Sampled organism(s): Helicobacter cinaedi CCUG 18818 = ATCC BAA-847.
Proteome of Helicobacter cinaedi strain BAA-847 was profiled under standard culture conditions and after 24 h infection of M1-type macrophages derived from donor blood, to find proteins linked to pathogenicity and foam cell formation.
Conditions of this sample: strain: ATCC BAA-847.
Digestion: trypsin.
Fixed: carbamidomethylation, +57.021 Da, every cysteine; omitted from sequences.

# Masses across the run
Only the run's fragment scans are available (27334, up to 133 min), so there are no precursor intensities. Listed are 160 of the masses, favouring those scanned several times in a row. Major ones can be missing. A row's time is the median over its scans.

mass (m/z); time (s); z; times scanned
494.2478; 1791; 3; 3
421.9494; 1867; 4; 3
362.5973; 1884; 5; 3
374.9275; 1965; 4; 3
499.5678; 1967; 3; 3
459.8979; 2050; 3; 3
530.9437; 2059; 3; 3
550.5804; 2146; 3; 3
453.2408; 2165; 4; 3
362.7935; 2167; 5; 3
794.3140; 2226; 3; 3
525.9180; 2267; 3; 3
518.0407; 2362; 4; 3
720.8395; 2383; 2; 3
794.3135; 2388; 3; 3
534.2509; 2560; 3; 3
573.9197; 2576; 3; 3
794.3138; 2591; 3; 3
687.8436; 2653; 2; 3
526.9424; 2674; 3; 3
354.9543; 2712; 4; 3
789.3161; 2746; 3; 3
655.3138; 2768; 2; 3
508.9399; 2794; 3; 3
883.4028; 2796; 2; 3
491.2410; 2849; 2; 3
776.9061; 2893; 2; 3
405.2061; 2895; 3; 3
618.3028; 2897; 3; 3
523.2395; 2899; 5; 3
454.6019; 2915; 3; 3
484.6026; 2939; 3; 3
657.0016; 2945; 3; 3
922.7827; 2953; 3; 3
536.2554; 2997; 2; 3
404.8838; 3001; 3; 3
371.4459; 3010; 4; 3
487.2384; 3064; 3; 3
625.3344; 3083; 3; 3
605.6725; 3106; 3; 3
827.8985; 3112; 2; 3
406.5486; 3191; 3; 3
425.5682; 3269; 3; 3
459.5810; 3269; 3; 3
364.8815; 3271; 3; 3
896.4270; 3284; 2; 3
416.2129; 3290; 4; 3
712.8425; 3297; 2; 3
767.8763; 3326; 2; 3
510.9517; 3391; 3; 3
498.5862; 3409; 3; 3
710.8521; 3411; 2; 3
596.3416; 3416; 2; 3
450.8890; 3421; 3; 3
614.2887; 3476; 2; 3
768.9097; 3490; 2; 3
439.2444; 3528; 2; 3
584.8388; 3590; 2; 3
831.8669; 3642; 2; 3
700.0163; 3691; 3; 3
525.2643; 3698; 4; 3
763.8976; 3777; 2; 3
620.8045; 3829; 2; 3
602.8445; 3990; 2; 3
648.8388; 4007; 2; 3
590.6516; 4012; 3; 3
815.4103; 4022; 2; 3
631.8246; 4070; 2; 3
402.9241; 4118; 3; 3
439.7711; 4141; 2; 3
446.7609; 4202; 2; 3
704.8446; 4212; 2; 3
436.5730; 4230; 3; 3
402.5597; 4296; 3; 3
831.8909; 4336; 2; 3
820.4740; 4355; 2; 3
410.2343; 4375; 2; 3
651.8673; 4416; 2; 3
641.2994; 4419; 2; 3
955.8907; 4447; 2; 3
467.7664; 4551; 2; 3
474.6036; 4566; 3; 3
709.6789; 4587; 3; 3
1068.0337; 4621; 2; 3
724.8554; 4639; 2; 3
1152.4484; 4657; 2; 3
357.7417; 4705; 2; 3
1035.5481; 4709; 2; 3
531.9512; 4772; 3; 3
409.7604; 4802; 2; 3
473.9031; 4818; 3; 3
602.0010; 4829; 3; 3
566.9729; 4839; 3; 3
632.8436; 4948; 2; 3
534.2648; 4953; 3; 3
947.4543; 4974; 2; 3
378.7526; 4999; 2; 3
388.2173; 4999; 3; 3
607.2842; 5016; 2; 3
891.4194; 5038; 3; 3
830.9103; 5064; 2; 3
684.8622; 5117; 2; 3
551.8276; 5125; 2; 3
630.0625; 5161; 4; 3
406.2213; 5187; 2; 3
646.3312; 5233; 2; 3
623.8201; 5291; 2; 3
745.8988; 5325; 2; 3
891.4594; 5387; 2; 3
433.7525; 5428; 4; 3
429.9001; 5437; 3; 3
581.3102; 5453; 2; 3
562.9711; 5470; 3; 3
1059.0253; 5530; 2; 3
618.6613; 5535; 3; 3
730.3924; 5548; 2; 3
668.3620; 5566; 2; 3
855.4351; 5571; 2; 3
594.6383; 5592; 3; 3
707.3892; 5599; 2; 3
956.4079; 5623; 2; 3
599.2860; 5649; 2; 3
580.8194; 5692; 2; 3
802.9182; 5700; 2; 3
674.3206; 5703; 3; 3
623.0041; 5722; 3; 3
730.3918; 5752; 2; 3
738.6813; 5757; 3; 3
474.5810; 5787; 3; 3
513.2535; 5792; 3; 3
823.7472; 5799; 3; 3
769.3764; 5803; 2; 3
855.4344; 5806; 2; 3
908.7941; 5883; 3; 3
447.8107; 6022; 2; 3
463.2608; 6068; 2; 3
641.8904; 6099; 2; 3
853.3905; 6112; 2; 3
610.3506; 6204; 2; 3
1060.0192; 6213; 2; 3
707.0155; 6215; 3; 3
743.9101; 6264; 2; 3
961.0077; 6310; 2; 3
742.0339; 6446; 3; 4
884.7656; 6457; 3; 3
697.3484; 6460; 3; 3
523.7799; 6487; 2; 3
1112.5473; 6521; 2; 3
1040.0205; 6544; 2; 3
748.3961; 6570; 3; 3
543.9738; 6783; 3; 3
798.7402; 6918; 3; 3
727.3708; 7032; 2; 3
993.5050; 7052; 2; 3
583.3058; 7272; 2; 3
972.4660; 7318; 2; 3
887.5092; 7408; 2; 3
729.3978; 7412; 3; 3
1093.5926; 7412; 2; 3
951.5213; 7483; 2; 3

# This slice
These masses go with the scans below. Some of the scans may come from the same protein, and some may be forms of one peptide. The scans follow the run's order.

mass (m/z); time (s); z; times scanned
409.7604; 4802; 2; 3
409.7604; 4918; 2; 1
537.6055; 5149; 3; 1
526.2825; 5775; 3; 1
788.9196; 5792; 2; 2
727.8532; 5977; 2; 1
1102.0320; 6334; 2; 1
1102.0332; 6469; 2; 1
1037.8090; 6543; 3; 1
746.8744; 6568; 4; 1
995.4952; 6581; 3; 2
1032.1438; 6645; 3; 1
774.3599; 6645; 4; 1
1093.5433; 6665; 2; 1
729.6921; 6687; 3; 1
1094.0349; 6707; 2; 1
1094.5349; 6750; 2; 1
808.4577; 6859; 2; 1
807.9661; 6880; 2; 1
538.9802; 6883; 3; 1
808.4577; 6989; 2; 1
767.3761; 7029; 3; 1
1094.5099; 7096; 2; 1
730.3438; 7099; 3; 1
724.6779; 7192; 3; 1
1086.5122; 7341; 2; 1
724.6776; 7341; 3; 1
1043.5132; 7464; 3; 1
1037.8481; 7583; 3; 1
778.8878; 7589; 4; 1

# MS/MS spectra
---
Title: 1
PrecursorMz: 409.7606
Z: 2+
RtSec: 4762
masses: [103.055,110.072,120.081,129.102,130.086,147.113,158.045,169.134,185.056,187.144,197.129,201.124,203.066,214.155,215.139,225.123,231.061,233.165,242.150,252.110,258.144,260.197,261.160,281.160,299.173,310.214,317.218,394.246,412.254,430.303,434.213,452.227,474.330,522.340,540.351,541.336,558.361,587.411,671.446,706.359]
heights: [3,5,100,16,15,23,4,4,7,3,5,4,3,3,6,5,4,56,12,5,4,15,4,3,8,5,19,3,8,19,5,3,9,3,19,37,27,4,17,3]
Ions assigned:
y(1) +K 147.113
y(2) +L 260.197
y(3) +G 317.218
y(4) +L 430.303
y(5) +Q 558.361
y(6) +I 671.446
b(2) +FI 261.160
y(1)-H2O 129.102
y(1)-NH3 130.086
y(5)-NH3 541.336
a(2) 233.165
IQ-CO internal 214.155
IQ internal 242.150
QLG internal 299.173
IQLG internal 412.254
Imm-F 120.081
Sequence: FIQLGLK
Reliability: 99%
Source protein: 3-oxoacyl-[acyl-carrier-protein] synthase 2 (fabF, A0AAI8MLC1)

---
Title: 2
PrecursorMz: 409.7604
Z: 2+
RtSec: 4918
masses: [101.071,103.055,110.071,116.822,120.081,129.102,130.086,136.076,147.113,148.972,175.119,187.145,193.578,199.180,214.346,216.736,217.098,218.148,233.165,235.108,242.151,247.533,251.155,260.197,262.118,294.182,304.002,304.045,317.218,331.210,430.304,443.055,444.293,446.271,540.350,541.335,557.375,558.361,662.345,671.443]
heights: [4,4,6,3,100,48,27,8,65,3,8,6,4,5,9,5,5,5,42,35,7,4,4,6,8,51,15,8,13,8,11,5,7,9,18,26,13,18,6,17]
The same precursor as scan 1, but 3 min later. The peaks in common include that scan's y(1), y(2), y(3), y(4), y(5) and y(6).
Ions assigned:
y(1) +K 147.113
y(2) +L 260.197
y(3) +G 317.218
y(4) +L 430.304
y(5) +Q 558.361
y(6) +I 671.443
y(1)-H2O 129.102
y(1)-NH3 130.086
y(5)-NH3 541.335
a(2) 233.165
IQ internal 242.151
Imm-Q 101.071
Imm-F 120.081
Sequence: FIQLGLK
Reliability: 99%
Source protein: 3-oxoacyl-[acyl-carrier-protein] synthase 2 (fabF, A0AAI8MLC1)

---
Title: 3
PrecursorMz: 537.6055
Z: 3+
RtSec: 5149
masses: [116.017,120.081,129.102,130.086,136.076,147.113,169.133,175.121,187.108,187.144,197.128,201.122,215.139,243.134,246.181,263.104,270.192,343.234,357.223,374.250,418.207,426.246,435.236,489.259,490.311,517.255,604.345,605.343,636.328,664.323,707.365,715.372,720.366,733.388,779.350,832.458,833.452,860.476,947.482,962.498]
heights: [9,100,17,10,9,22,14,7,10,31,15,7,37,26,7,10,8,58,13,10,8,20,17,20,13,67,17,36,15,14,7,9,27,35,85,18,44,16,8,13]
Ions assigned:
y(1) +K 147.113
y(2) +V 246.181
y(3) +P 343.234
y(5) +NF 604.345
y(6) +E 733.388
y(7) +V 832.458
y(8) +D 947.482
b(2) +RI 270.192
b(3) +S 357.223
b(4) +C 517.255
b(5) +F 664.323
b(6) +D 779.350
y(1)-H2O 129.102
y(1)-NH3 130.086
y(6)-H2O 715.372
a(4) 489.259
a(5) 636.328
PV-CO internal 169.133
PV internal 197.128
IS internal 201.122
FD internal 263.104
Imm-F 120.081
Sequence: RISCFDVENFPVK
Reliability: 99%
Source protein: 3-oxoacyl-[acyl-carrier-protein] synthase 2 (fabF, A0AAI8MLC1)
Probably co-isolated: IEIDGIPYR/2 at m/z 538.29, with y(1) 175.121, b(2) 243.134, y(3) 435.236, y(5) 605.343, y(6) 720.366, y(7) 833.452, y(8) 962.498

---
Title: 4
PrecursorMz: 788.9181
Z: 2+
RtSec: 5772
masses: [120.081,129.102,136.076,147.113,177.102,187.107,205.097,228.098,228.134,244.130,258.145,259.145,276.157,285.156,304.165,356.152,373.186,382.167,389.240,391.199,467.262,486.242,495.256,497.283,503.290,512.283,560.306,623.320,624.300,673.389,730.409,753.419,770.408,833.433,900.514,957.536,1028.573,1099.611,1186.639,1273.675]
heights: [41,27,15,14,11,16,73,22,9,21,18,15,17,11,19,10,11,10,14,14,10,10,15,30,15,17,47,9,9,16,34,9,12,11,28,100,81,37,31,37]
Ions assigned:
y(1) +K 147.113
y(2) +E 276.157
y(3) +I 389.240
y(5) +GN 560.306
y(6) +L 673.389
y(7) +G 730.409
y(9) +IG 900.514
y(10) +G 957.536
y(11) +A 1028.573
y(12) +A 1099.611
y(13) +S 1186.639
y(14) +S 1273.675
b(2) +FG 205.097
b(3) +V 304.165
b(4) +S 391.199
y(1)-H2O 129.102
y(2)-H2O 258.145
y(8)-NH3 770.408
b(4)-H2O 373.186
a(2) 177.102
VS internal 187.107
NI internal 228.134
GVS internal 244.130
LGN internal 285.156
Imm-F 120.081
Sequence: FGVSSAAGIGGLGNIEK
Reliability: 99%
Source protein: 3-oxoacyl-[acyl-carrier-protein] synthase 2 (fabF, A0AAI8MLC1)

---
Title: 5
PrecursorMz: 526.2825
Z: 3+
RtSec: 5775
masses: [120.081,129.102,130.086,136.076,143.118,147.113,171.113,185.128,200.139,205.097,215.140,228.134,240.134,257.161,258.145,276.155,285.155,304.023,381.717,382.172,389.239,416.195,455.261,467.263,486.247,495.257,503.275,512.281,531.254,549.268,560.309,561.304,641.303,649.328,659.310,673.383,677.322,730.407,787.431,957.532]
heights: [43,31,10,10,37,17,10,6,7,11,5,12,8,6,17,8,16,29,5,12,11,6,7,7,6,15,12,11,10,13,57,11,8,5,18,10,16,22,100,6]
The same neutral mass as scan 4, in a different charge state and at about the same time. Shared peaks include that scan's b(2), y(1), y(2), y(3), y(5), y(6), y(7) and y(10).
Ions assigned:
y(1) +K 147.113
y(2) +E 276.155
y(3) +I 389.239
y(4) +N 503.275
y(5) +G 560.309
y(6) +L 673.383
y(7) +G 730.407
y(8) +G 787.431
y(10) +GI 957.532
b(2) +FG 205.097
b(6) 549.268
b(8) +AG 677.322
y(1)-H2O 129.102
y(1)-NH3 130.086
y(2)-H2O 258.145
y(4)-NH3 486.247
b(6)-H2O 531.254
b(8)-H2O 659.310
a(8) 649.328
GI-CO internal 143.118
GI internal 171.113
NI-CO internal 200.139
NI internal 228.134
LGN internal 285.155
Imm-F 120.081
Sequence: FGVSSAAGIGGLGNIEK
Reliability: 99%
Source protein: 3-oxoacyl-[acyl-carrier-protein] synthase 2 (fabF, A0AAI8MLC1)

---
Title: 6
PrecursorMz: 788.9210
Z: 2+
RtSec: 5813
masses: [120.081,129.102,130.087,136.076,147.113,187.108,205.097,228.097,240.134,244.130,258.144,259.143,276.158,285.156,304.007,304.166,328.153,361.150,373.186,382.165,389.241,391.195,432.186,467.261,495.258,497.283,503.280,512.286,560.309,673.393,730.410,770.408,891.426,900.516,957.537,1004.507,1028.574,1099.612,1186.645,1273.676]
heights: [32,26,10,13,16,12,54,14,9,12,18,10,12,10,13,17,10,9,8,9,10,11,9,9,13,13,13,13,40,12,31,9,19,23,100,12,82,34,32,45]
The same neutral mass as scan 5, in a different charge state. The peaks in common include that scan's y(1), y(2), y(3), y(4), y(5), y(6), y(7) and y(10).
Ions assigned:
y(1) +K 147.113
y(2) +E 276.158
y(3) +I 389.241
y(4) +N 503.280
y(5) +G 560.309
y(6) +L 673.393
y(7) +G 730.410
y(9) +IG 900.516
y(10) +G 957.537
y(11) +A 1028.574
y(12) +A 1099.612
y(13) +S 1186.645
y(14) +S 1273.676
b(2) +FG 205.097
b(3) +V 304.166
b(4) +S 391.195
y(1)-H2O 129.102
y(1)-NH3 130.087
y(2)-H2O 258.144
y(8)-NH3 770.408
b(4)-H2O 373.186
VS internal 187.108
GVS internal 244.130
LGN internal 285.156
Imm-F 120.081
Sequence: FGVSSAAGIGGLGNIEK
Reliability: 99%
Source protein: 3-oxoacyl-[acyl-carrier-protein] synthase 2 (fabF, A0AAI8MLC1)

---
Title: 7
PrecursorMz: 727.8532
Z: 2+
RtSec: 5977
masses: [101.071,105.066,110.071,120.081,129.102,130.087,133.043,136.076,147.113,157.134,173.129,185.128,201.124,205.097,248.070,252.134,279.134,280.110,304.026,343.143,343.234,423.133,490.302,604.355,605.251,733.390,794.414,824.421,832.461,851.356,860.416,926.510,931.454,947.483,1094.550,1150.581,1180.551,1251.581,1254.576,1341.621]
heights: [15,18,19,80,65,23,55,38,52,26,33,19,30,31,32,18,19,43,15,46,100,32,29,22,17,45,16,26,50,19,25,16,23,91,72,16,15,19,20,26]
Relative to scan 3, the neutral mass is about 156.10 Da lighter. Shared peaks include scan 3's y(1), y(3), y(6), y(7) and y(8). Shifted by that mass: that scan's b(3) to 201.124 (b(2) here).
Ions assigned:
y(1) +K 147.113
y(3) +PV 343.234
y(4) +F 490.302
y(6) +EN 733.390
y(7) +V 832.461
y(8) +D 947.483
y(9) +F 1094.550
y(10) +C 1254.576
y(11) +S 1341.621
b(2) +IS 201.124
b(7) 851.356
y(1)-H2O 129.102
y(1)-NH3 130.087
b(3)-H2O 343.143
a(2) 173.129
SC internal 248.070
CFD internal 423.133
Imm-F 120.081
Imm-C(cam) 133.043
Sequence: ISCFDVENFPVK
Reliability: 99%
Source protein: 3-oxoacyl-[acyl-carrier-protein] synthase 2 (fabF, A0AAI8MLC1)

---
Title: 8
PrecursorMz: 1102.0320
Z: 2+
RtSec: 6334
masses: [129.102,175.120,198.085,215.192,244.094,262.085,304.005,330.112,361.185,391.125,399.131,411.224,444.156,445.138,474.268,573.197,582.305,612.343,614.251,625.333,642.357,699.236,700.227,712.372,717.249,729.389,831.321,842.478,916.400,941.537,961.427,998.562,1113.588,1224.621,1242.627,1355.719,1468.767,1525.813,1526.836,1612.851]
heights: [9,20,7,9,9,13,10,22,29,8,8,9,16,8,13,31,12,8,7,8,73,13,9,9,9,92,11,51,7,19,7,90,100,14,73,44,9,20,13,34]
Ions assigned:
y(1) +R 175.120
y(3) +GE 361.185
y(4) +L 474.268
y(6) +PA 642.357
y(7) +S 729.389
y(8) +I 842.478
y(9) +V 941.537
y(10) +G 998.562
y(11) +N(+0.98) 1113.588
y(12) +E 1242.627
y(13) +L 1355.719
y(15) +GL 1525.813
y(16) +S 1612.851
b(9) 961.427
y(6)-NH3 625.333
y(7)-NH3 712.372
y(12)-H2O 1224.621
b(3)-H2O 330.112
b(4)-H2O 444.156
b(4)-NH3 445.138
b(5)-H2O 573.197
b(7)-H2O 717.249
b(8)-NH3 831.321
NE internal 244.094
M(+15.99)N internal 262.085
M(+15.99)NE internal 391.125
Sequence: EAM(+15.99)NESGLLEN(+0.98)GVISPALGER
Reliability: 99%
Source protein: 3-oxoacyl-[acyl-carrier-protein] synthase 2 (fabF, A0AAI8MLC1)

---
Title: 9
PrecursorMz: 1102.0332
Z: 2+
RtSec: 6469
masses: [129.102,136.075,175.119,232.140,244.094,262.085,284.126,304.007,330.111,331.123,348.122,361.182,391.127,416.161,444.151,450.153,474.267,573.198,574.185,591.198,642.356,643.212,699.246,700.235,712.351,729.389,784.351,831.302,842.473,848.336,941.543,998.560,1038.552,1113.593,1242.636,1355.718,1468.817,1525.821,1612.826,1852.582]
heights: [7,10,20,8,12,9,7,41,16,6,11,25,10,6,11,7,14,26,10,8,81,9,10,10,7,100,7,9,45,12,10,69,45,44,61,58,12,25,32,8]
Same precursor as scan 8, but 2 min later. The peaks in common include scan 8's y(7), y(8), y(9), y(10), y(11), y(12), y(13) and y(15).
Ions assigned:
y(1) +R 175.119
y(3) +GE 361.182
y(4) +L 474.267
y(6) +PA 642.356
y(7) +S 729.389
y(8) +I 842.473
y(9) +V 941.543
y(10) +G 998.560
y(11) +N(+0.98) 1113.593
y(12) +E 1242.636
y(13) +L 1355.718
y(14) +L 1468.817
y(15) +G 1525.821
b(3) +EAM(+15.99) 348.122
b(8) 848.336
b(3)-CH4SO 284.126
b(3)-H2O 330.111
b(4)-H2O 444.151
b(5)-H2O 573.198
b(5)-NH3 574.185
b(8)-CH4SO 784.351
NE internal 244.094
M(+15.99)N internal 262.085
NES internal 331.123
M(+15.99)NE internal 391.127
Sequence: EAM(+15.99)NESGLLEN(+0.98)GVISPALGER
Reliability: 99%
Source protein: 3-oxoacyl-[acyl-carrier-protein] synthase 2 (fabF, A0AAI8MLC1)

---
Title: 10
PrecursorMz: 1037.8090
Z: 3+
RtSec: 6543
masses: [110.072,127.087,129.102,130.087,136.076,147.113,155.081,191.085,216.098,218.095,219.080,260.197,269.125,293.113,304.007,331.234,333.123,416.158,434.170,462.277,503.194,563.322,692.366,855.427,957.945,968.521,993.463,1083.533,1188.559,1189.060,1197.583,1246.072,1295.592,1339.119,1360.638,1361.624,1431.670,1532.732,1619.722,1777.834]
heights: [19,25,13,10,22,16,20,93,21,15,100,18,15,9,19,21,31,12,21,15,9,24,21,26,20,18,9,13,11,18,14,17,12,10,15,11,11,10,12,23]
Ions assigned:
y(1) +K 147.113
y(2) +L 260.197
y(3) +A 331.234
y(4) +M 462.277
y(5) +T 563.322
y(6) +E 692.366
y(7) +Y 855.427
y(8) +L 968.521
y(9) +D 1083.533
y(10) +N 1197.583
y(11) +Y 1360.638
y(12) +A 1431.670
y(13) +T 1532.732
y(16) +GTS 1777.834
y(17) 2+ +H 957.945
y(18) 2+ +A 993.463
y(21) 2+ +YIN 1188.559
y(22) 2+ +D 1246.072
y(23) 2+ +V 1295.592
y(24) 2+ +S 1339.119
b(2) +M(+15.99)A 219.080
b(3) +N 333.123
b(4) +T 434.170
y(1)-H2O 129.102
y(1)-NH3 130.087
b(2)-CH4SO 155.081
b(3)-CH4SO 269.125
b(4)-H2O 416.158
b(5)-H2O 503.194
a(2) 191.085
NT internal 216.098
YE internal 293.113
Imm-H 110.072
Imm-Y 136.076
y(21) 2+ isotope 1189.060
Sequence: M(+15.99)ANTSVDYINAHGTSTAYNDLYETMALK as its M+1 isotope
Reliability: 99%
Source protein: 3-oxoacyl-[acyl-carrier-protein] synthase 2 (fabF, A0AAI8MLC1)

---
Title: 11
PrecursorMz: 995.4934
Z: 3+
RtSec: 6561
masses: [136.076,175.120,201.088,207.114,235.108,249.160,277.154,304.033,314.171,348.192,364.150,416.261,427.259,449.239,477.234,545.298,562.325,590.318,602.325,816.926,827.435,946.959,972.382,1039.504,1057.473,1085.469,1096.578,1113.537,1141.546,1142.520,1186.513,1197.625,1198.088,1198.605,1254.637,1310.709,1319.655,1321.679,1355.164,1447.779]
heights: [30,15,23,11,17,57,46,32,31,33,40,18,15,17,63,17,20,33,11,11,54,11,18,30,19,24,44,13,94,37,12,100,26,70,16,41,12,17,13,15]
Ions assigned:
y(1) +R 175.120
y(4) +GAL 416.261
y(5) +E 545.298
y(6) +G 602.325
y(8) +PQ 827.435
y(11) +TPA 1096.578
y(12) +T 1197.625
y(13) +I 1310.709
y(14) +H 1447.779
y(16) 2+ +AN 816.926
y(21) 2+ 1039.504
y(23) 2+ +GF 1141.546
y(24) 2+ +I 1198.088
y(25) 2+ +L 1254.637
b(2) +IY 277.154
b(3) +A 348.192
b(4) +E 477.234
b(5) +L 590.318
a(2) 249.160
a(4) 449.239
a(5) 562.325
AE internal 201.088
YA-CO internal 207.114
YA internal 235.108
AEL internal 314.171
YAE internal 364.150
AELI internal 427.259
Imm-Y 136.076
Sequence: IYAELIGFGESGDANHITTPAPQGEGALR
Reliability: 99%
Source protein: 3-oxoacyl-[acyl-carrier-protein] synthase 2 (fabF, A0AAI8MLC1)

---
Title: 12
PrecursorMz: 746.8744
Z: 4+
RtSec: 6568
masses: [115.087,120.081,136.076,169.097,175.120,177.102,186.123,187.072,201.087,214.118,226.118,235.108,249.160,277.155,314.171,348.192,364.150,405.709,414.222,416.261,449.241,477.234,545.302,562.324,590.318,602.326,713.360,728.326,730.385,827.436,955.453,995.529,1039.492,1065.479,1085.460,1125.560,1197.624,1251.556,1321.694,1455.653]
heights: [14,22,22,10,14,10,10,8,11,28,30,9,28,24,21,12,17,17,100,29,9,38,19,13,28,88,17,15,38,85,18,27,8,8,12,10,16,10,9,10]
The same neutral mass as scan 11, in a different charge state and at about the same time. Shared peaks include scan 11's b(5), y(1), y(4), y(5), y(6), y(8), y(12) and y(21) 2+.
Ions assigned:
y(1) +R 175.120
y(4) +GAL 416.261
y(5) +E 545.302
y(6) +G 602.326
y(7) +Q 730.385
y(8) +P 827.436
y(8) 2+ 414.222
y(10) +PA 995.529
y(12) +TT 1197.624
y(21) 2+ 1039.492
b(2) +IY 277.155
b(3) +A 348.192
b(4) +E 477.234
b(5) +L 590.318
y(7)-NH3 713.360
y(8)-NH3 2+ 405.709
a(2) 249.160
a(4) 449.241
a(5) 562.324
PA internal 169.097
GE internal 187.072
AE internal 201.087
PQ internal 226.118
YA internal 235.108
AEL internal 314.171
YAE internal 364.150
Imm-F 120.081
Imm-Y 136.076
Sequence: IYAELIGFGESGDANHITTPAPQGEGALR
Reliability: 90%
Source protein: 3-oxoacyl-[acyl-carrier-protein] synthase 2 (fabF, A0AAI8MLC1)

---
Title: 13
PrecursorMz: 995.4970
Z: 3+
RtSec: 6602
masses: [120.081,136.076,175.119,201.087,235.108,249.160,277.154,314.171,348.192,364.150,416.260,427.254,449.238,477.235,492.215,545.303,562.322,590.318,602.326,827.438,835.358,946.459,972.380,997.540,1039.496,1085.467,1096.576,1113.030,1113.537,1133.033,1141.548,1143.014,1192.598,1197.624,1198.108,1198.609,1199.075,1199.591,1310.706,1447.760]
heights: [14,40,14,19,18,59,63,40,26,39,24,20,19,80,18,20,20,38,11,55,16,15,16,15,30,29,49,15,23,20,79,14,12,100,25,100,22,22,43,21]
Same neutral mass as scan 12, at another charge. Recurring here: scan 12's b(5), y(1), y(4), y(5), y(6), y(8), y(12) and y(21) 2+.
Ions assigned:
y(1) +R 175.119
y(4) +GAL 416.260
y(5) +E 545.303
y(6) +G 602.326
y(8) +PQ 827.438
y(11) +TPA 1096.576
y(12) +T 1197.624
y(13) +I 1310.706
y(14) +H 1447.760
y(19) 2+ 946.459
y(21) 2+ +GE 1039.496
y(22) 2+ +F 1113.030
y(23) 2+ +G 1141.548
b(2) +IY 277.154
b(3) +A 348.192
b(4) +E 477.235
b(5) +L 590.318
y(23)-NH3 2+ 1133.033
a(2) 249.160
a(4) 449.238
a(5) 562.322
AE internal 201.087
YA internal 235.108
AEL internal 314.171
YAE internal 364.150
AELI internal 427.254
Imm-F 120.081
Imm-Y 136.076
y(22) 2+ isotope 1113.537
Sequence: IYAELIGFGESGDANHITTPAPQGEGALR
Reliability: 99%
Source protein: 3-oxoacyl-[acyl-carrier-protein] synthase 2 (fabF, A0AAI8MLC1)

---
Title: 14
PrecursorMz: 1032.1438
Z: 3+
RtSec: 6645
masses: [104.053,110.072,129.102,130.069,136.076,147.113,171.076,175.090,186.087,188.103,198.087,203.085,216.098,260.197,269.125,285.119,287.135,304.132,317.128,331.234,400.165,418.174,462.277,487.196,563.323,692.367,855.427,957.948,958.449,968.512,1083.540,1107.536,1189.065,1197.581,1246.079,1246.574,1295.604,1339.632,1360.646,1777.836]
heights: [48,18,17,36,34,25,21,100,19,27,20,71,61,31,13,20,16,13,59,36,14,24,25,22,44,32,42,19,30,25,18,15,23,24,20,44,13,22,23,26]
Ions assigned:
y(1) +K 147.113
y(2) +L 260.197
y(3) +A 331.234
y(4) +M 462.277
y(5) +T 563.323
y(6) +E 692.367
y(7) +Y 855.427
y(8) +L 968.512
y(9) +D 1083.540
y(10) +N 1197.581
y(11) +Y 1360.646
y(16) 1777.836
y(17) 2+ +H 957.948
y(22) 2+ 1246.079
y(23) 2+ +V 1295.604
b(2) +MA 203.085
b(3) +N 317.128
b(4) +T 418.174
y(1)-H2O 129.102
b(4)-H2O 400.165
b(5)-H2O 487.196
a(2) 175.090
AN internal 186.087
NT-CO internal 188.103
NT-H2O internal 198.087
NT internal 216.098
ANT-H2O internal 269.125
ANT internal 287.135
TMA internal 304.132
Imm-M 104.053
Imm-H 110.072
Imm-Y 136.076
y(17) 2+ isotope 958.449
y(22) 2+ isotope 1246.574
Sequence: MANTSVDYINAHGTSTAYNDLYETMALK
Reliability: 99%
Source protein: 3-oxoacyl-[acyl-carrier-protein] synthase 2 (fabF, A0AAI8MLC1)

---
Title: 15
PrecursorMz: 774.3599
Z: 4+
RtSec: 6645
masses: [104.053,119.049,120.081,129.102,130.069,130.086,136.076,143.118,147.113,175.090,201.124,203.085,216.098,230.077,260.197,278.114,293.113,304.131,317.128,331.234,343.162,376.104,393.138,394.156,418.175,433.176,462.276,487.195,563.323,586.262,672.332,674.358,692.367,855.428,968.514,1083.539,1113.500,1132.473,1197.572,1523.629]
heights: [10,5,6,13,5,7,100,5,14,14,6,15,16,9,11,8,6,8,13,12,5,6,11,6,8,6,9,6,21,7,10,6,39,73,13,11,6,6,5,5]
The same neutral mass as scan 14, at another charge and at about the same time. The peaks in common include that scan's y(3), y(4), y(5), y(6), y(7), y(8), y(9) and y(10).
Ions assigned:
y(1) +K 147.113
y(2) +L 260.197
y(3) +A 331.234
y(4) +M 462.276
y(5) +T 563.323
y(6) +E 692.367
y(7) +Y 855.428
y(8) +L 968.514
y(9) +D 1083.539
y(10) +N 1197.572
b(2) +MA 203.085
b(3) +N 317.128
b(4) +T 418.175
y(1)-H2O 129.102
y(1)-NH3 130.086
y(6)-H2O 674.358
b(5)-H2O 487.195
b(6)-H2O 586.262
a(2) 175.090
NT internal 216.098
ND internal 230.077
YN internal 278.114
YE internal 293.113
TMA internal 304.131
NDL internal 343.162
YND internal 393.138
ETMA internal 433.176
Imm-M 104.053
Imm-Y 136.076
Sequence: MANTSVDYINAHGTSTAYNDLYETMALK
Reliability: 90%
Source protein: 3-oxoacyl-[acyl-carrier-protein] synthase 2 (fabF, A0AAI8MLC1)

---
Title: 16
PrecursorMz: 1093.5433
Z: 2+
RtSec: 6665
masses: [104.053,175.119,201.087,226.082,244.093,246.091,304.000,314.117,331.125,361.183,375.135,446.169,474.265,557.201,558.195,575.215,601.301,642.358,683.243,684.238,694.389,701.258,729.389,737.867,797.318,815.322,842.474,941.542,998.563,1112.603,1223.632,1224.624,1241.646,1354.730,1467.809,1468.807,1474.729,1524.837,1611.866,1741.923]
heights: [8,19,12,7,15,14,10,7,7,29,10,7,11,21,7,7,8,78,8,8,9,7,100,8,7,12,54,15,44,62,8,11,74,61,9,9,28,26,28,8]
Relative to scan 8, the neutral mass is about 16.98 Da lighter. Shared peaks include that scan's y(1), y(3), y(4), y(6), y(7), y(8), y(9) and y(10).
Ions assigned:
y(1) +R 175.119
y(3) +GE 361.183
y(4) +L 474.265
y(6) +PA 642.358
y(7) +S 729.389
y(8) +I 842.474
y(9) +V 941.542
y(10) +G 998.563
y(11) +N 1112.603
y(12) +E 1241.646
y(13) +L 1354.730
y(14) +L 1467.809
y(15) +G 1524.837
y(16) +S 1611.866
b(2) +EA 201.087
b(4) +MN 446.169
b(5) +E 575.215
y(12)-H2O 1223.632
y(12)-NH3 1224.624
b(3)-H2O 314.117
b(5)-H2O 557.201
b(7)-H2O 701.258
b(8)-NH3 815.322
NE-H2O internal 226.082
NE internal 244.093
MN internal 246.091
NES internal 331.125
MNE internal 375.135
Imm-M 104.053
y(14) isotope 1468.807
Sequence: EAMNESGLLENGVISPALGER
Reliability: 99%
Source protein: 3-oxoacyl-[acyl-carrier-protein] synthase 2 (fabF, A0AAI8MLC1)

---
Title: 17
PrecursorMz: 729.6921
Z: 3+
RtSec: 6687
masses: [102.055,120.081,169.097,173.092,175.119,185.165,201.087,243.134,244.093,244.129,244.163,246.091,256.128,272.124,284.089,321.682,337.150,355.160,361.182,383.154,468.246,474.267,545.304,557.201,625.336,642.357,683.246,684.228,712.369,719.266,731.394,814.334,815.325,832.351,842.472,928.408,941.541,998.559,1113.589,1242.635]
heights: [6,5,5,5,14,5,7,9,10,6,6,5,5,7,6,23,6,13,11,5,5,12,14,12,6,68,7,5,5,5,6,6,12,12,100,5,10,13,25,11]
Relative to scan 16, the neutral mass is about 0.98 Da heavier. The peaks in common include scan 16's b(2), y(1), y(3), y(4), y(6), y(8), y(9) and y(10). Shifted by that mass: scan 16's y(11) to 1113.589, y(12) to 1242.635.
Ions assigned:
y(1) +R 175.119
y(3) +GE 361.182
y(4) +L 474.267
y(5) +A 545.304
y(6) +P 642.357
y(6) 2+ 321.682
y(8) +IS 842.472
y(9) +V 941.541
y(10) +G 998.559
y(11) +N(+0.98) 1113.589
y(12) +E 1242.635
b(2) +EA 201.087
b(7) 719.266
b(8) +L 832.351
y(6)-NH3 625.336
y(7)-NH3 712.369
b(5)-H2O 557.201
b(8)-H2O 814.334
b(8)-NH3 815.325
b(9)-NH3 928.408
a(1) 102.055
a(2) 173.092
PA internal 169.097
LE internal 243.134
NE internal 244.093
MN internal 246.091
SPA internal 256.128
N(+0.98)GV internal 272.124
PALGE internal 468.246
Sequence: EAMNESGLLEN(+0.98)GVISPALGER
Reliability: 99%
Source protein: 3-oxoacyl-[acyl-carrier-protein] synthase 2 (fabF, A0AAI8MLC1)

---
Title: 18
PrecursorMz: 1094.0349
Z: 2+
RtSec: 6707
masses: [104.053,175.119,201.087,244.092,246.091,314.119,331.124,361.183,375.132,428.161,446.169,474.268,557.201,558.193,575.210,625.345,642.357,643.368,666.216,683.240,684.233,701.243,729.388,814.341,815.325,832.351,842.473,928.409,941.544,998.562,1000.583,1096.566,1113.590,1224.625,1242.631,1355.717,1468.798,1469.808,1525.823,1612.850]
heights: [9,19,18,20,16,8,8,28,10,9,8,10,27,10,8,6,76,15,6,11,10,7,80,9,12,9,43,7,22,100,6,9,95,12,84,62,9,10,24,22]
The same neutral mass as scan 17, in a different charge state and at about the same time. The peaks in common include that scan's y(3), y(4), y(6), y(8), y(9), y(10), y(11) and y(12).
Ions assigned:
y(1) +R 175.119
y(3) +GE 361.183
y(4) +L 474.268
y(6) +PA 642.357
y(7) +S 729.388
y(8) +I 842.473
y(9) +V 941.544
y(10) +G 998.562
y(11) +N(+0.98) 1113.590
y(12) +E 1242.631
y(13) +L 1355.717
y(14) +L 1468.798
y(15) +G 1525.823
y(16) +S 1612.850
b(2) +EA 201.087
b(4) +MN 446.169
b(5) +E 575.210
b(8) +SGL 832.351
y(11)-NH3 1096.566
y(12)-H2O 1224.625
b(3)-H2O 314.119
b(4)-H2O 428.161
b(5)-H2O 557.201
b(8)-H2O 814.341
b(8)-NH3 815.325
b(9)-NH3 928.409
NE internal 244.092
MN internal 246.091
NES internal 331.124
MNE internal 375.132
Imm-M 104.053
y(14) isotope 1469.808
Sequence: EAMNESGLLEN(+0.98)GVISPALGER
Reliability: 99%
Source protein: 3-oxoacyl-[acyl-carrier-protein] synthase 2 (fabF, A0AAI8MLC1)

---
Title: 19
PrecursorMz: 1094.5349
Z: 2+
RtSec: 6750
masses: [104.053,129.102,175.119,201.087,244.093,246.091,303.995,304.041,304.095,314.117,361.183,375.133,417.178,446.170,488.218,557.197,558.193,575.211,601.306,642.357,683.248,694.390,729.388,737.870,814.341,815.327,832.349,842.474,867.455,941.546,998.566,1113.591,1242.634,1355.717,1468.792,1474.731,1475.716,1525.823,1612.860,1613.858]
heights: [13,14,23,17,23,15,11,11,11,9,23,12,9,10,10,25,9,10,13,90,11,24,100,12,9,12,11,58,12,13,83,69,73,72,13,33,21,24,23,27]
Ions assigned:
y(1) +R 175.119
y(3) +GE 361.183
y(6) +PAL 642.357
y(7) +S 729.388
y(8) +I 842.474
y(9) +V 941.546
y(10) +G 998.566
y(11) +N(+0.98) 1113.591
y(12) +E 1242.634
y(13) +L 1355.717
y(14) +L 1468.792
y(15) +G 1525.823
y(16) +S 1612.860
b(2) +EA 201.087
b(4) +MN 446.170
b(5) +E 575.211
b(8) +SGL 832.349
b(3)-H2O 314.117
b(5)-H2O 557.197
b(8)-H2O 814.341
b(8)-NH3 815.327
NE internal 244.093
MN internal 246.091
MNE internal 375.133
Imm-M 104.053
y(16) isotope 1613.858
Sequence: EAMNESGLLEN(+0.98)GVISPALGER as its M+1 isotope
Reliability: 90%
Source protein: 3-oxoacyl-[acyl-carrier-protein] synthase 2 (fabF, A0AAI8MLC1)

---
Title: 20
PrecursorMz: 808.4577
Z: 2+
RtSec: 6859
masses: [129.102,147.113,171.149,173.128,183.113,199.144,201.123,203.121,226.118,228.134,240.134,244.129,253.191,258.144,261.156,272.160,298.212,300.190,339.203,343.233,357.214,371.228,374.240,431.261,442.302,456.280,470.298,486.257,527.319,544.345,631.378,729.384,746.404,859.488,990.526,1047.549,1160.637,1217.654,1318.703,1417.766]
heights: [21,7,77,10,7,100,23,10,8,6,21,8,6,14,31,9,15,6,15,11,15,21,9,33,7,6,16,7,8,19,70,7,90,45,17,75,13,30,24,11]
Ions assigned:
y(1) +K 147.113
y(2) +N 261.156
y(3) +L 374.240
y(4) +G 431.261
y(5) +L 544.345
y(6) +S 631.378
y(7) +N(+0.98) 746.404
y(8) +I 859.488
y(9) +M 990.526
y(10) +G 1047.549
y(11) +L 1160.637
y(12) +G 1217.654
y(13) +T 1318.703
y(14) +V 1417.766
b(2) +VV 199.144
b(3) +V 298.212
b(5) +TG 456.280
y(1)-H2O 129.102
y(2)-NH3 244.129
y(3)-NH3 357.214
y(5)-NH3 527.319
y(7)-NH3 729.384
a(2) 171.149
VT-CO internal 173.128
VT-H2O internal 183.113
VT internal 201.123
LN internal 228.134
VTG-H2O internal 240.134
VTG internal 258.144
TGL internal 272.160
VVT internal 300.190
VTGL internal 371.228
Sequence: VVVTGLGMIN(+0.98)SLGLNK
Reliability: 99%
Source protein: 3-oxoacyl-[acyl-carrier-protein] synthase 2 (fabF, A0AAI8MLC1)

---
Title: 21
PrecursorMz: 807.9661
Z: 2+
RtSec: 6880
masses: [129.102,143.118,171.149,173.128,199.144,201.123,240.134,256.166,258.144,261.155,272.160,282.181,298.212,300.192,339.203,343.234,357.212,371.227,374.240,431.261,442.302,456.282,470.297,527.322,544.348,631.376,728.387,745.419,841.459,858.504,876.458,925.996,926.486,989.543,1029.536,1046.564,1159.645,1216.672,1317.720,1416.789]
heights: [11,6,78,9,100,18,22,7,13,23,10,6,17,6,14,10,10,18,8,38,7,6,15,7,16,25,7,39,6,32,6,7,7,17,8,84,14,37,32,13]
Compared with scan 20, this peptide measures about 0.98 Da lighter. Shared peaks include scan 20's b(2), b(3), b(5), y(2), y(3), y(4), y(5) and y(6). Shifted by that mass: scan 20's y(7) to 745.419, y(8) to 858.504, y(9) to 989.543, y(10) to 1046.564, y(11) to 1159.645.
Ions assigned:
y(2) +NK 261.155
y(3) +L 374.240
y(4) +G 431.261
y(5) +L 544.348
y(6) +S 631.376
y(7) +N 745.419
y(8) +I 858.504
y(9) +M 989.543
y(10) +G 1046.564
y(11) +L 1159.645
y(12) +G 1216.672
y(13) +T 1317.720
y(14) +V 1416.789
b(2) +VV 199.144
b(3) +V 298.212
b(5) +TG 456.282
y(1)-H2O 129.102
y(3)-NH3 357.212
y(5)-NH3 527.322
y(7)-NH3 728.387
y(10)-NH3 1029.536
a(2) 171.149
VT-CO internal 173.128
VT internal 201.123
VTG-H2O internal 240.134
VTG internal 258.144
TGL internal 272.160
VVT-H2O internal 282.181
VVT internal 300.192
VTGL internal 371.227
Sequence: VVVTGLGMINSLGLNK
Reliability: 99%
Source protein: 3-oxoacyl-[acyl-carrier-protein] synthase 2 (fabF, A0AAI8MLC1)

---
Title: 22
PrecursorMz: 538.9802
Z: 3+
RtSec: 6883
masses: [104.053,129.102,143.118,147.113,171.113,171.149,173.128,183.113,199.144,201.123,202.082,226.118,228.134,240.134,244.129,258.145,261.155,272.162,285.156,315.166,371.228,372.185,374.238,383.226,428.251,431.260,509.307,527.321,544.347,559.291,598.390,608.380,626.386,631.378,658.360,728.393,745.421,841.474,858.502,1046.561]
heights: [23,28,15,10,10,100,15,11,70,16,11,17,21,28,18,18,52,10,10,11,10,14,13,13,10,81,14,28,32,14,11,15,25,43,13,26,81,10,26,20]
Same neutral mass as scan 21, at another charge and at about the same time. Recurring here: scan 21's y(2), y(3), y(4), y(5), y(6), y(7), y(8) and y(10).
Ions assigned:
y(1) +K 147.113
y(2) +N 261.155
y(3) +L 374.238
y(4) +G 431.260
y(5) +L 544.347
y(6) +S 631.378
y(7) +N 745.421
y(8) +I 858.502
y(10) +GM 1046.561
b(2) +VV 199.144
b(7) 626.386
y(1)-H2O 129.102
y(2)-NH3 244.129
y(5)-NH3 527.321
y(7)-NH3 728.393
y(8)-NH3 841.474
b(7)-H2O 608.380
a(2) 171.149
a(7) 598.390
GL-CO internal 143.118
GL internal 171.113
VT-CO internal 173.128
VT-H2O internal 183.113
VT internal 201.123
NS internal 202.082
IN internal 228.134
VTG-H2O internal 240.134
VTG internal 258.145
TGL internal 272.162
GLN internal 285.156
INS internal 315.166
VTGL internal 371.228
NSLG internal 372.185
INSL internal 428.251
Imm-M 104.053
Sequence: VVVTGLGMINSLGLNK
Reliability: 99%
Source protein: 3-oxoacyl-[acyl-carrier-protein] synthase 2 (fabF, A0AAI8MLC1)

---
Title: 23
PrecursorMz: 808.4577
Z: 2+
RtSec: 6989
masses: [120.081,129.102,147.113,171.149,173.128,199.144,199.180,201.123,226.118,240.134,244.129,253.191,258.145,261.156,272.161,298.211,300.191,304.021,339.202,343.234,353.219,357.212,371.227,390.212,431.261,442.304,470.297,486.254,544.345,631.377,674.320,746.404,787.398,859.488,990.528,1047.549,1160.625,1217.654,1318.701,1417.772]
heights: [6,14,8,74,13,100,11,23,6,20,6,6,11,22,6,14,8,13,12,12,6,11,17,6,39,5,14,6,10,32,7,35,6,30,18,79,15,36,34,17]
Same precursor as scan 20, but 2 min later. The peaks in common include scan 20's y(7), y(8), y(9), y(10), y(11), y(12), y(13) and y(14).
Ions assigned:
y(1) +K 147.113
y(2) +N 261.156
y(4) +GL 431.261
y(5) +L 544.345
y(6) +S 631.377
y(7) +N(+0.98) 746.404
y(8) +I 859.488
y(9) +M 990.528
y(10) +G 1047.549
y(11) +L 1160.625
y(12) +G 1217.654
y(13) +T 1318.701
y(14) +V 1417.772
b(2) +VV 199.144
b(3) +V 298.211
y(1)-H2O 129.102
y(2)-NH3 244.129
y(3)-NH3 357.212
a(2) 171.149
VT-CO internal 173.128
VT internal 201.123
VTG-H2O internal 240.134
VTG internal 258.145
TGL internal 272.161
VVT internal 300.191
VTGL internal 371.227
Sequence: VVVTGLGMIN(+0.98)SLGLNK
Reliability: 99%
Source protein: 3-oxoacyl-[acyl-carrier-protein] synthase 2 (fabF, A0AAI8MLC1)

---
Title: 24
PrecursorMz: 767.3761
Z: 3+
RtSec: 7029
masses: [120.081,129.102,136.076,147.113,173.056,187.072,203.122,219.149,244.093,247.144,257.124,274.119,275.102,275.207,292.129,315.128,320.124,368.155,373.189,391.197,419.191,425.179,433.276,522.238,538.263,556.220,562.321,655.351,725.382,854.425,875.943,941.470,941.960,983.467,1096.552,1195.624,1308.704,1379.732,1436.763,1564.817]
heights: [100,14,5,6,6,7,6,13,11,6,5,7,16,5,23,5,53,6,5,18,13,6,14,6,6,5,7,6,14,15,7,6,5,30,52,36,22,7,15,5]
Ions assigned:
y(1) +K 147.113
y(2) +K 275.207
y(4) +SA 433.276
y(5) +E 562.321
y(6) +Y 725.382
y(7) +E 854.425
y(8) +E 983.467
y(9) +L 1096.552
y(10) +V 1195.624
y(11) +L 1308.704
y(12) +A 1379.732
y(13) +G 1436.763
y(15) +GA 1564.817
y(17) 2+ +GE 875.943
y(18) 2+ +M 941.470
b(2) +N(+0.98)G 173.056
b(3) +F 320.124
b(4) +V 419.191
y(1)-H2O 129.102
a(3) 292.129
a(4) 391.197
GE internal 187.072
FV-CO internal 219.149
GEG internal 244.093
FV internal 247.144
GAGA internal 257.124
GEGA internal 315.128
Imm-F 120.081
Imm-Y 136.076
Sequence: N(+0.98)GFVMGEGAGALVLEEYESAKK
Reliability: 95%
Source protein: 3-oxoacyl-[acyl-carrier-protein] synthase 2 (fabF, A0AAI8MLC1)

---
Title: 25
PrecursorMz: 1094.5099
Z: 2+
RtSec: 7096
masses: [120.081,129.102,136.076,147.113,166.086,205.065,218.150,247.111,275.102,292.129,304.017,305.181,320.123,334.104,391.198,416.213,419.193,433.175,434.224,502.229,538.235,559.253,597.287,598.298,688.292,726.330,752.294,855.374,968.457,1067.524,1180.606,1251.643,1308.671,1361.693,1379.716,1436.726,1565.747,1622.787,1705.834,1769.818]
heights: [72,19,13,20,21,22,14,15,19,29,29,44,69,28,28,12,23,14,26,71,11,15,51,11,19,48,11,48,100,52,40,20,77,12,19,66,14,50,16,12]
Relative to scan 24, the neutral mass is about 112.10 Da lighter. Shared peaks include scan 24's b(3), b(4) and y(1).
Ions assigned:
y(1) +K 147.113
y(2) +A 218.150
y(3) +S 305.181
y(4) +E 434.224
y(5) +Y 597.287
y(6) +E 726.330
y(7) +E 855.374
y(8) +L 968.457
y(9) +V 1067.524
y(10) +L 1180.606
y(11) +A 1251.643
y(12) +G 1308.671
y(13) +A 1379.716
y(14) +G 1436.726
y(16) +GE 1622.787
y(17) +M(+15.99) 1769.818
b(3) +N(+0.98)GF 320.123
b(4) +V 419.193
b(7) +M(+15.99)GE 752.294
y(1)-H2O 129.102
y(4)-H2O 416.213
y(13)-H2O 1361.693
y(17)-CH4SO 1705.834
b(5)-CH4SO 502.229
b(6)-CH4SO 559.253
b(7)-CH4SO 688.292
a(3) 292.129
a(4) 391.198
M(+15.99)G internal 205.065
VM(+15.99) internal 247.111
M(+15.99)GE internal 334.104
VM(+15.99)GE internal 433.175
Imm-F 120.081
Imm-Y 136.076
Sequence: N(+0.98)GFVM(+15.99)GEGAGALVLEEYESAK
Reliability: 95%
Source protein: 3-oxoacyl-[acyl-carrier-protein] synthase 2 (fabF, A0AAI8MLC1)

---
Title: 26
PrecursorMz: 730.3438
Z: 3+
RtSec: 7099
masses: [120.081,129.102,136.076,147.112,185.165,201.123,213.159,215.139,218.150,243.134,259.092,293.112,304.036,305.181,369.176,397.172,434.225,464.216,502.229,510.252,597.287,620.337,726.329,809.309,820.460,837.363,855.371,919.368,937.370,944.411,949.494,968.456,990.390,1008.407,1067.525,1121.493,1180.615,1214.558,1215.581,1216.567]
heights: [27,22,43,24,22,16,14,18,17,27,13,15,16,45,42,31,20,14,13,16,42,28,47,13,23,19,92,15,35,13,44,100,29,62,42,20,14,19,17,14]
Ions assigned:
y(1) +K 147.112
y(2) +A 218.150
y(3) +S 305.181
y(4) +E 434.225
y(5) +Y 597.287
y(6) +E 726.329
y(7) +E 855.371
y(8) +L 968.456
y(9) +V 1067.525
y(10) +L 1180.615
b(8) 809.309
b(10) +AG 937.370
b(11) +A 1008.407
b(12) +L 1121.493
y(1)-H2O 129.102
y(2)-NH3 201.123
y(7)-H2O 837.363
b(5)-CH4SO 502.229
b(10)-H2O 919.368
b(11)-CH4SO 944.411
b(11)-H2O 990.390
LV-CO internal 185.165
LV internal 213.159
LE-CO internal 215.139
LE internal 243.134
EE internal 259.092
EY internal 293.112
Imm-F 120.081
Imm-Y 136.076
Sequence: N(+0.98)GFVM(+15.99)GEGAGALVLEEYESAK as its M+1 isotope
Reliability: 90%
Source protein: 3-oxoacyl-[acyl-carrier-protein] synthase 2 (fabF, A0AAI8MLC1)

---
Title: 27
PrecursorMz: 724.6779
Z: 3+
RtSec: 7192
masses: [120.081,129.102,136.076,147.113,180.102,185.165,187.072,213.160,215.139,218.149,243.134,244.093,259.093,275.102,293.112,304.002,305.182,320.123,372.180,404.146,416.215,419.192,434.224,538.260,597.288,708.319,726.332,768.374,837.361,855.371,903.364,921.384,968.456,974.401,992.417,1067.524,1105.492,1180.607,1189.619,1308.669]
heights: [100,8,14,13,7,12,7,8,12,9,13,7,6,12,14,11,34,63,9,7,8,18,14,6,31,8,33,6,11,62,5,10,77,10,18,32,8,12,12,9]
Against scan 25, this peptide measures about 15.99 Da lighter. The peaks in common include scan 25's y(4), y(5), y(6), y(7), y(8), y(9), y(10) and y(12).
Ions assigned:
y(1) +K 147.113
y(2) +A 218.149
y(3) +S 305.182
y(4) +E 434.224
y(5) +Y 597.288
y(6) +E 726.332
y(7) +E 855.371
y(8) +L 968.456
y(9) +V 1067.524
y(10) +L 1180.607
y(12) +GA 1308.669
b(3) +N(+0.98)GF 320.123
b(4) +V 419.192
b(10) 921.384
b(11) +A 992.417
b(12) +L 1105.492
y(1)-H2O 129.102
y(4)-H2O 416.215
y(6)-H2O 708.319
y(7)-H2O 837.361
b(10)-H2O 903.364
b(11)-H2O 974.401
LV-CO internal 185.165
GE internal 187.072
LV internal 213.160
LE-CO internal 215.139
LE internal 243.134
GEG internal 244.093
EE internal 259.093
EY-H2O internal 275.102
EY internal 293.112
Imm-F 120.081
Imm-Y 136.076
Sequence: N(+0.98)GFVMGEGAGALVLEEYESAK
Reliability: 98%
Source protein: 3-oxoacyl-[acyl-carrier-protein] synthase 2 (fabF, A0AAI8MLC1)

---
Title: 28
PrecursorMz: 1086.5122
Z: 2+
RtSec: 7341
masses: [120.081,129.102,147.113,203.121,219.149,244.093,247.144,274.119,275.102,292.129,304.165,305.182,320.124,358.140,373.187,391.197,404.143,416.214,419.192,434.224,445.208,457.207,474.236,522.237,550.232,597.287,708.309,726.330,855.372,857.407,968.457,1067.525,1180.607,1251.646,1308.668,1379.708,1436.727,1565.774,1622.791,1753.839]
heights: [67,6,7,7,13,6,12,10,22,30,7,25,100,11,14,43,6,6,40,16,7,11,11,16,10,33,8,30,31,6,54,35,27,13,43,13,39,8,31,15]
Same neutral mass as scan 27, at another charge, but 2 min later. Recurring here: scan 27's y(4), y(5), y(6), y(7), y(8), y(9), y(10) and y(12).
Ions assigned:
y(1) +K 147.113
y(3) +SA 305.182
y(4) +E 434.224
y(5) +Y 597.287
y(6) +E 726.330
y(7) +E 855.372
y(8) +L 968.457
y(9) +V 1067.525
y(10) +L 1180.607
y(11) +A 1251.646
y(12) +G 1308.668
y(13) +A 1379.708
y(14) +G 1436.727
y(15) +E 1565.774
y(16) +G 1622.791
y(17) +M 1753.839
b(3) +N(+0.98)GF 320.124
b(4) +V 419.192
b(5) +M 550.232
y(1)-H2O 129.102
y(4)-H2O 416.214
a(3) 292.129
a(4) 391.197
a(5) 522.237
FV-CO internal 219.149
GEG internal 244.093
FV internal 247.144
GFV internal 304.165
Imm-F 120.081
Sequence: N(+0.98)GFVMGEGAGALVLEEYESAK
Reliability: 95%
Source protein: 3-oxoacyl-[acyl-carrier-protein] synthase 2 (fabF, A0AAI8MLC1)

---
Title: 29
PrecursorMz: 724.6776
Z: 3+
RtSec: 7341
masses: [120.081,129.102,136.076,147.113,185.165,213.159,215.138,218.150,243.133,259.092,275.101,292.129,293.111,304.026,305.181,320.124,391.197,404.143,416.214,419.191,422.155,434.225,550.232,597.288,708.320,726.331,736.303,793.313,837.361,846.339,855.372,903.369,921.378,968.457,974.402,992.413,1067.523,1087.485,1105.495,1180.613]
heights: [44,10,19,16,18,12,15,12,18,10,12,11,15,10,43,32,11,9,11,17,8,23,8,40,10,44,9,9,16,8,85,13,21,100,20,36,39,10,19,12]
The same precursor as scan 27, but 2 min later. Recurring here: scan 27's y(3), y(4), y(5), y(6), y(7), y(8), y(9) and y(10).
Ions assigned:
y(1) +K 147.113
y(2) +A 218.150
y(3) +S 305.181
y(4) +E 434.225
y(5) +Y 597.288
y(6) +E 726.331
y(7) +E 855.372
y(8) +L 968.457
y(9) +V 1067.523
y(10) +L 1180.613
b(3) +N(+0.98)GF 320.124
b(4) +V 419.191
b(5) +M 550.232
b(7) +GE 736.303
b(8) +G 793.313
b(10) +AG 921.378
b(11) +A 992.413
b(12) +L 1105.495
y(1)-H2O 129.102
y(4)-H2O 416.214
y(6)-H2O 708.320
y(7)-H2O 837.361
b(9)-H2O 846.339
b(10)-H2O 903.369
b(11)-H2O 974.402
b(12)-H2O 1087.485
a(3) 292.129
a(4) 391.197
LV-CO internal 185.165
LV internal 213.159
LE-CO internal 215.138
LE internal 243.133
EE internal 259.092
EY-H2O internal 275.101
EY internal 293.111
EEY-H2O internal 404.143
EEY internal 422.155
Imm-F 120.081
Imm-Y 136.076
Sequence: N(+0.98)GFVMGEGAGALVLEEYESAK
Reliability: 99%
Source protein: 3-oxoacyl-[acyl-carrier-protein] synthase 2 (fabF, A0AAI8MLC1)

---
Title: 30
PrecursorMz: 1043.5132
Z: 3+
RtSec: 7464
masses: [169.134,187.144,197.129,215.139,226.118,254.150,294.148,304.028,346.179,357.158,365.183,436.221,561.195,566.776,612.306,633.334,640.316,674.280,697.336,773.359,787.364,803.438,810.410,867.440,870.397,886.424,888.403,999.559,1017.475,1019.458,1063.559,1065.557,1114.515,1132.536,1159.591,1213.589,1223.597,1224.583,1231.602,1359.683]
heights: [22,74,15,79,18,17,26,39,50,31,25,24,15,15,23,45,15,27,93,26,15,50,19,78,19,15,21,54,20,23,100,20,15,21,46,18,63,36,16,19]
Ions assigned:
y(2) +M(+15.99)K 294.148
y(3) +A 365.183
y(4) +A 436.221
y(6) +GF 640.316
y(7) +G 697.336
y(8) +I 810.410
y(9) +G 867.440
y(11) +PV 1063.559
y(12) +C 1223.597
y(12) 2+ 612.306
y(24) 2+ 1213.589
b(2) +TI 215.139
b(3) +M 346.179
b(9) 888.403
b(10) +M 1019.458
b(11) +L 1132.536
b(12) +V 1231.602
y(7)-CH4SO 633.334
y(9)-CH4SO 803.438
y(11)-CH4SO 999.559
y(12)-CH4SO 1159.591
b(2)-H2O 197.129
b(9)-H2O 870.397
b(11)-H2O 1114.515
a(2) 187.144
PVG internal 254.150
CPV internal 357.158
Sequence: TIMLN(+0.98)GADAMLVIGSESSICPVGIGGFAAM(+15.99)K as its M+1 isotope
Reliability: 90%
Source protein: 3-oxoacyl-[acyl-carrier-protein] synthase 2 (fabF, A0AAI8MLC1)

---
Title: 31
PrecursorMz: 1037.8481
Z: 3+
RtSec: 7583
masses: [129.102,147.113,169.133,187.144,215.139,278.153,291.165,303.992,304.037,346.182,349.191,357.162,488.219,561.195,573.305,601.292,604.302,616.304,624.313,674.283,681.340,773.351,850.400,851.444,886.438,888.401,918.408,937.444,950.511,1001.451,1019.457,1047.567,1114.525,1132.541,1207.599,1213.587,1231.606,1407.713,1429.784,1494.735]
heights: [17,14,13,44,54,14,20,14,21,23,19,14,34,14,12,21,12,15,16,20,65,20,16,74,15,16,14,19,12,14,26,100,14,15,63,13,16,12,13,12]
Ions assigned:
y(1) +K 147.113
y(2) +M 278.153
y(3) +A 349.191
y(6) +GFA 624.313
y(7) +G 681.340
y(9) +GI 851.444
y(10) +V 950.511
y(11) +P 1047.567
y(12) +C 1207.599
y(12) 2+ 604.302
y(14) +SI 1407.713
y(15) +S 1494.735
b(2) +TI 215.139
b(3) +M 346.182
b(10) 1019.457
b(11) +L 1132.541
b(12) +V 1231.606
y(1)-H2O 129.102
b(10)-H2O 1001.451
b(11)-H2O 1114.525
b(12)-H2O 1213.587
a(2) 187.144
CPV internal 357.162
Sequence: TIMLN(+0.98)GADAMLVIGSESSICPVGIGGFAAMK
Reliability: 65%
Source protein: 3-oxoacyl-[acyl-carrier-protein] synthase 2 (fabF, A0AAI8MLC1), if the peptide is right

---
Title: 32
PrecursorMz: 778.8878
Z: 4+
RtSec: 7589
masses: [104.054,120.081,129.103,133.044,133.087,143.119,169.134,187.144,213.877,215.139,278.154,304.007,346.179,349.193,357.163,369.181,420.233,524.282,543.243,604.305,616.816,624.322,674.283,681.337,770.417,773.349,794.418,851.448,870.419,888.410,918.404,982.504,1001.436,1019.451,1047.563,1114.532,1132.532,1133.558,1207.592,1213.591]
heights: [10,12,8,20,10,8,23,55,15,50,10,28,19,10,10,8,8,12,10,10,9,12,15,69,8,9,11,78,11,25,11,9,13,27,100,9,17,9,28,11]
Ions assigned:
y(2) +MK 278.154
y(3) +A 349.193
y(4) +A 420.233
y(6) +GF 624.322
y(7) +G 681.337
y(8) +I 794.418
y(9) +G 851.448
y(11) +PV 1047.563
y(11) 2+ 524.282
y(12) +C 1207.592
y(12) 2+ 604.305
b(2) +TI 215.139
b(3) +M 346.179
b(9) 888.410
b(10) +M 1019.451
b(11) +L 1132.532
y(1)-H2O 129.103
b(9)-H2O 870.419
b(10)-H2O 1001.436
b(11)-H2O 1114.532
b(12)-H2O 1213.591
a(2) 187.144
Imm-M 104.054
Imm-F 120.081
Imm-C(cam) 133.044
Sequence: TIMLN(+0.98)GADAMLVIGSESSICPVGIGGFAAMK as its M+1 isotope
Reliability: 90%
Source protein: 3-oxoacyl-[acyl-carrier-protein] synthase 2 (fabF, A0AAI8MLC1)

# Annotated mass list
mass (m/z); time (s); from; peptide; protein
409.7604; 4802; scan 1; FIQLGLK; fabF
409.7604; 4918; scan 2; FIQLGLK; fabF
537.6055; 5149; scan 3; RISCFDVENFPVK; fabF
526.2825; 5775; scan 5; FGVSSAAGIGGLGNIEK; fabF
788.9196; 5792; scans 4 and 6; FGVSSAAGIGGLGNIEK; fabF
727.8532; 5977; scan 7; ISCFDVENFPVK; fabF
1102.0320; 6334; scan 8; EAM(+15.99)NESGLLEN(+0.98)GVISPALGER; fabF
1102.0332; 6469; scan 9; EAM(+15.99)NESGLLEN(+0.98)GVISPALGER; fabF
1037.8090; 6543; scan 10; M(+15.99)ANTSVDYINAHGTSTAYNDLYETMALK as its M+1 isotope; fabF
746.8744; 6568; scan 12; IYAELIGFGESGDANHITTPAPQGEGALR; fabF
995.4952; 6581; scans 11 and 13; IYAELIGFGESGDANHITTPAPQGEGALR; fabF
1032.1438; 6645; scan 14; MANTSVDYINAHGTSTAYNDLYETMALK; fabF
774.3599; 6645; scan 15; MANTSVDYINAHGTSTAYNDLYETMALK; fabF
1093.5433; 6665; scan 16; EAMNESGLLENGVISPALGER; fabF
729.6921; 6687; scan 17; EAMNESGLLEN(+0.98)GVISPALGER; fabF
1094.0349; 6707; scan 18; EAMNESGLLEN(+0.98)GVISPALGER; fabF
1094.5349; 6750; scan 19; EAMNESGLLEN(+0.98)GVISPALGER as its M+1 isotope; fabF
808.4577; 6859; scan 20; VVVTGLGMIN(+0.98)SLGLNK; fabF
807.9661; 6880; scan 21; VVVTGLGMINSLGLNK; fabF
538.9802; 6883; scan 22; VVVTGLGMINSLGLNK; fabF
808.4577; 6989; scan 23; VVVTGLGMIN(+0.98)SLGLNK; fabF
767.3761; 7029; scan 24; N(+0.98)GFVMGEGAGALVLEEYESAKK; fabF
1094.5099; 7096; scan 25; N(+0.98)GFVM(+15.99)GEGAGALVLEEYESAK; fabF
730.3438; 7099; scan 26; N(+0.98)GFVM(+15.99)GEGAGALVLEEYESAK as its M+1 isotope; fabF
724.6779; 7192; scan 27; N(+0.98)GFVMGEGAGALVLEEYESAK; fabF
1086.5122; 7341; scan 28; N(+0.98)GFVMGEGAGALVLEEYESAK; fabF
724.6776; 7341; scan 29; N(+0.98)GFVMGEGAGALVLEEYESAK; fabF
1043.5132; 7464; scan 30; TIMLN(+0.98)GADAMLVIGSESSICPVGIGGFAAM(+15.99)K as its M+1 isotope; fabF
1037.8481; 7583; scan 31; TIMLN(+0.98)GADAMLVIGSESSICPVGIGGFAAMK (uncertain); fabF, if the peptide is right
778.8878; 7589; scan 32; TIMLN(+0.98)GADAMLVIGSESSICPVGIGGFAAMK as its M+1 isotope; fabF

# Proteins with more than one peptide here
- Scans 1, 2, 3, 4, 5, 6, 7, 8, 9, 10, 11, 12, 13, 14, 15, 16, 17, 18, 19, 20, 21, 22, 23, 24, 25, 26, 27, 28, 29, 30 and 32: 11 peptides of 3-oxoacyl-[acyl-carrier-protein] synthase 2 (fabF, A0AAI8MLC1). These scans cover residues 4-19, 35-47, 72-78, 82-119, 179-209, 230-251, 256-284 and 292-319 of its 411 residues. Scan 31 may belong here too.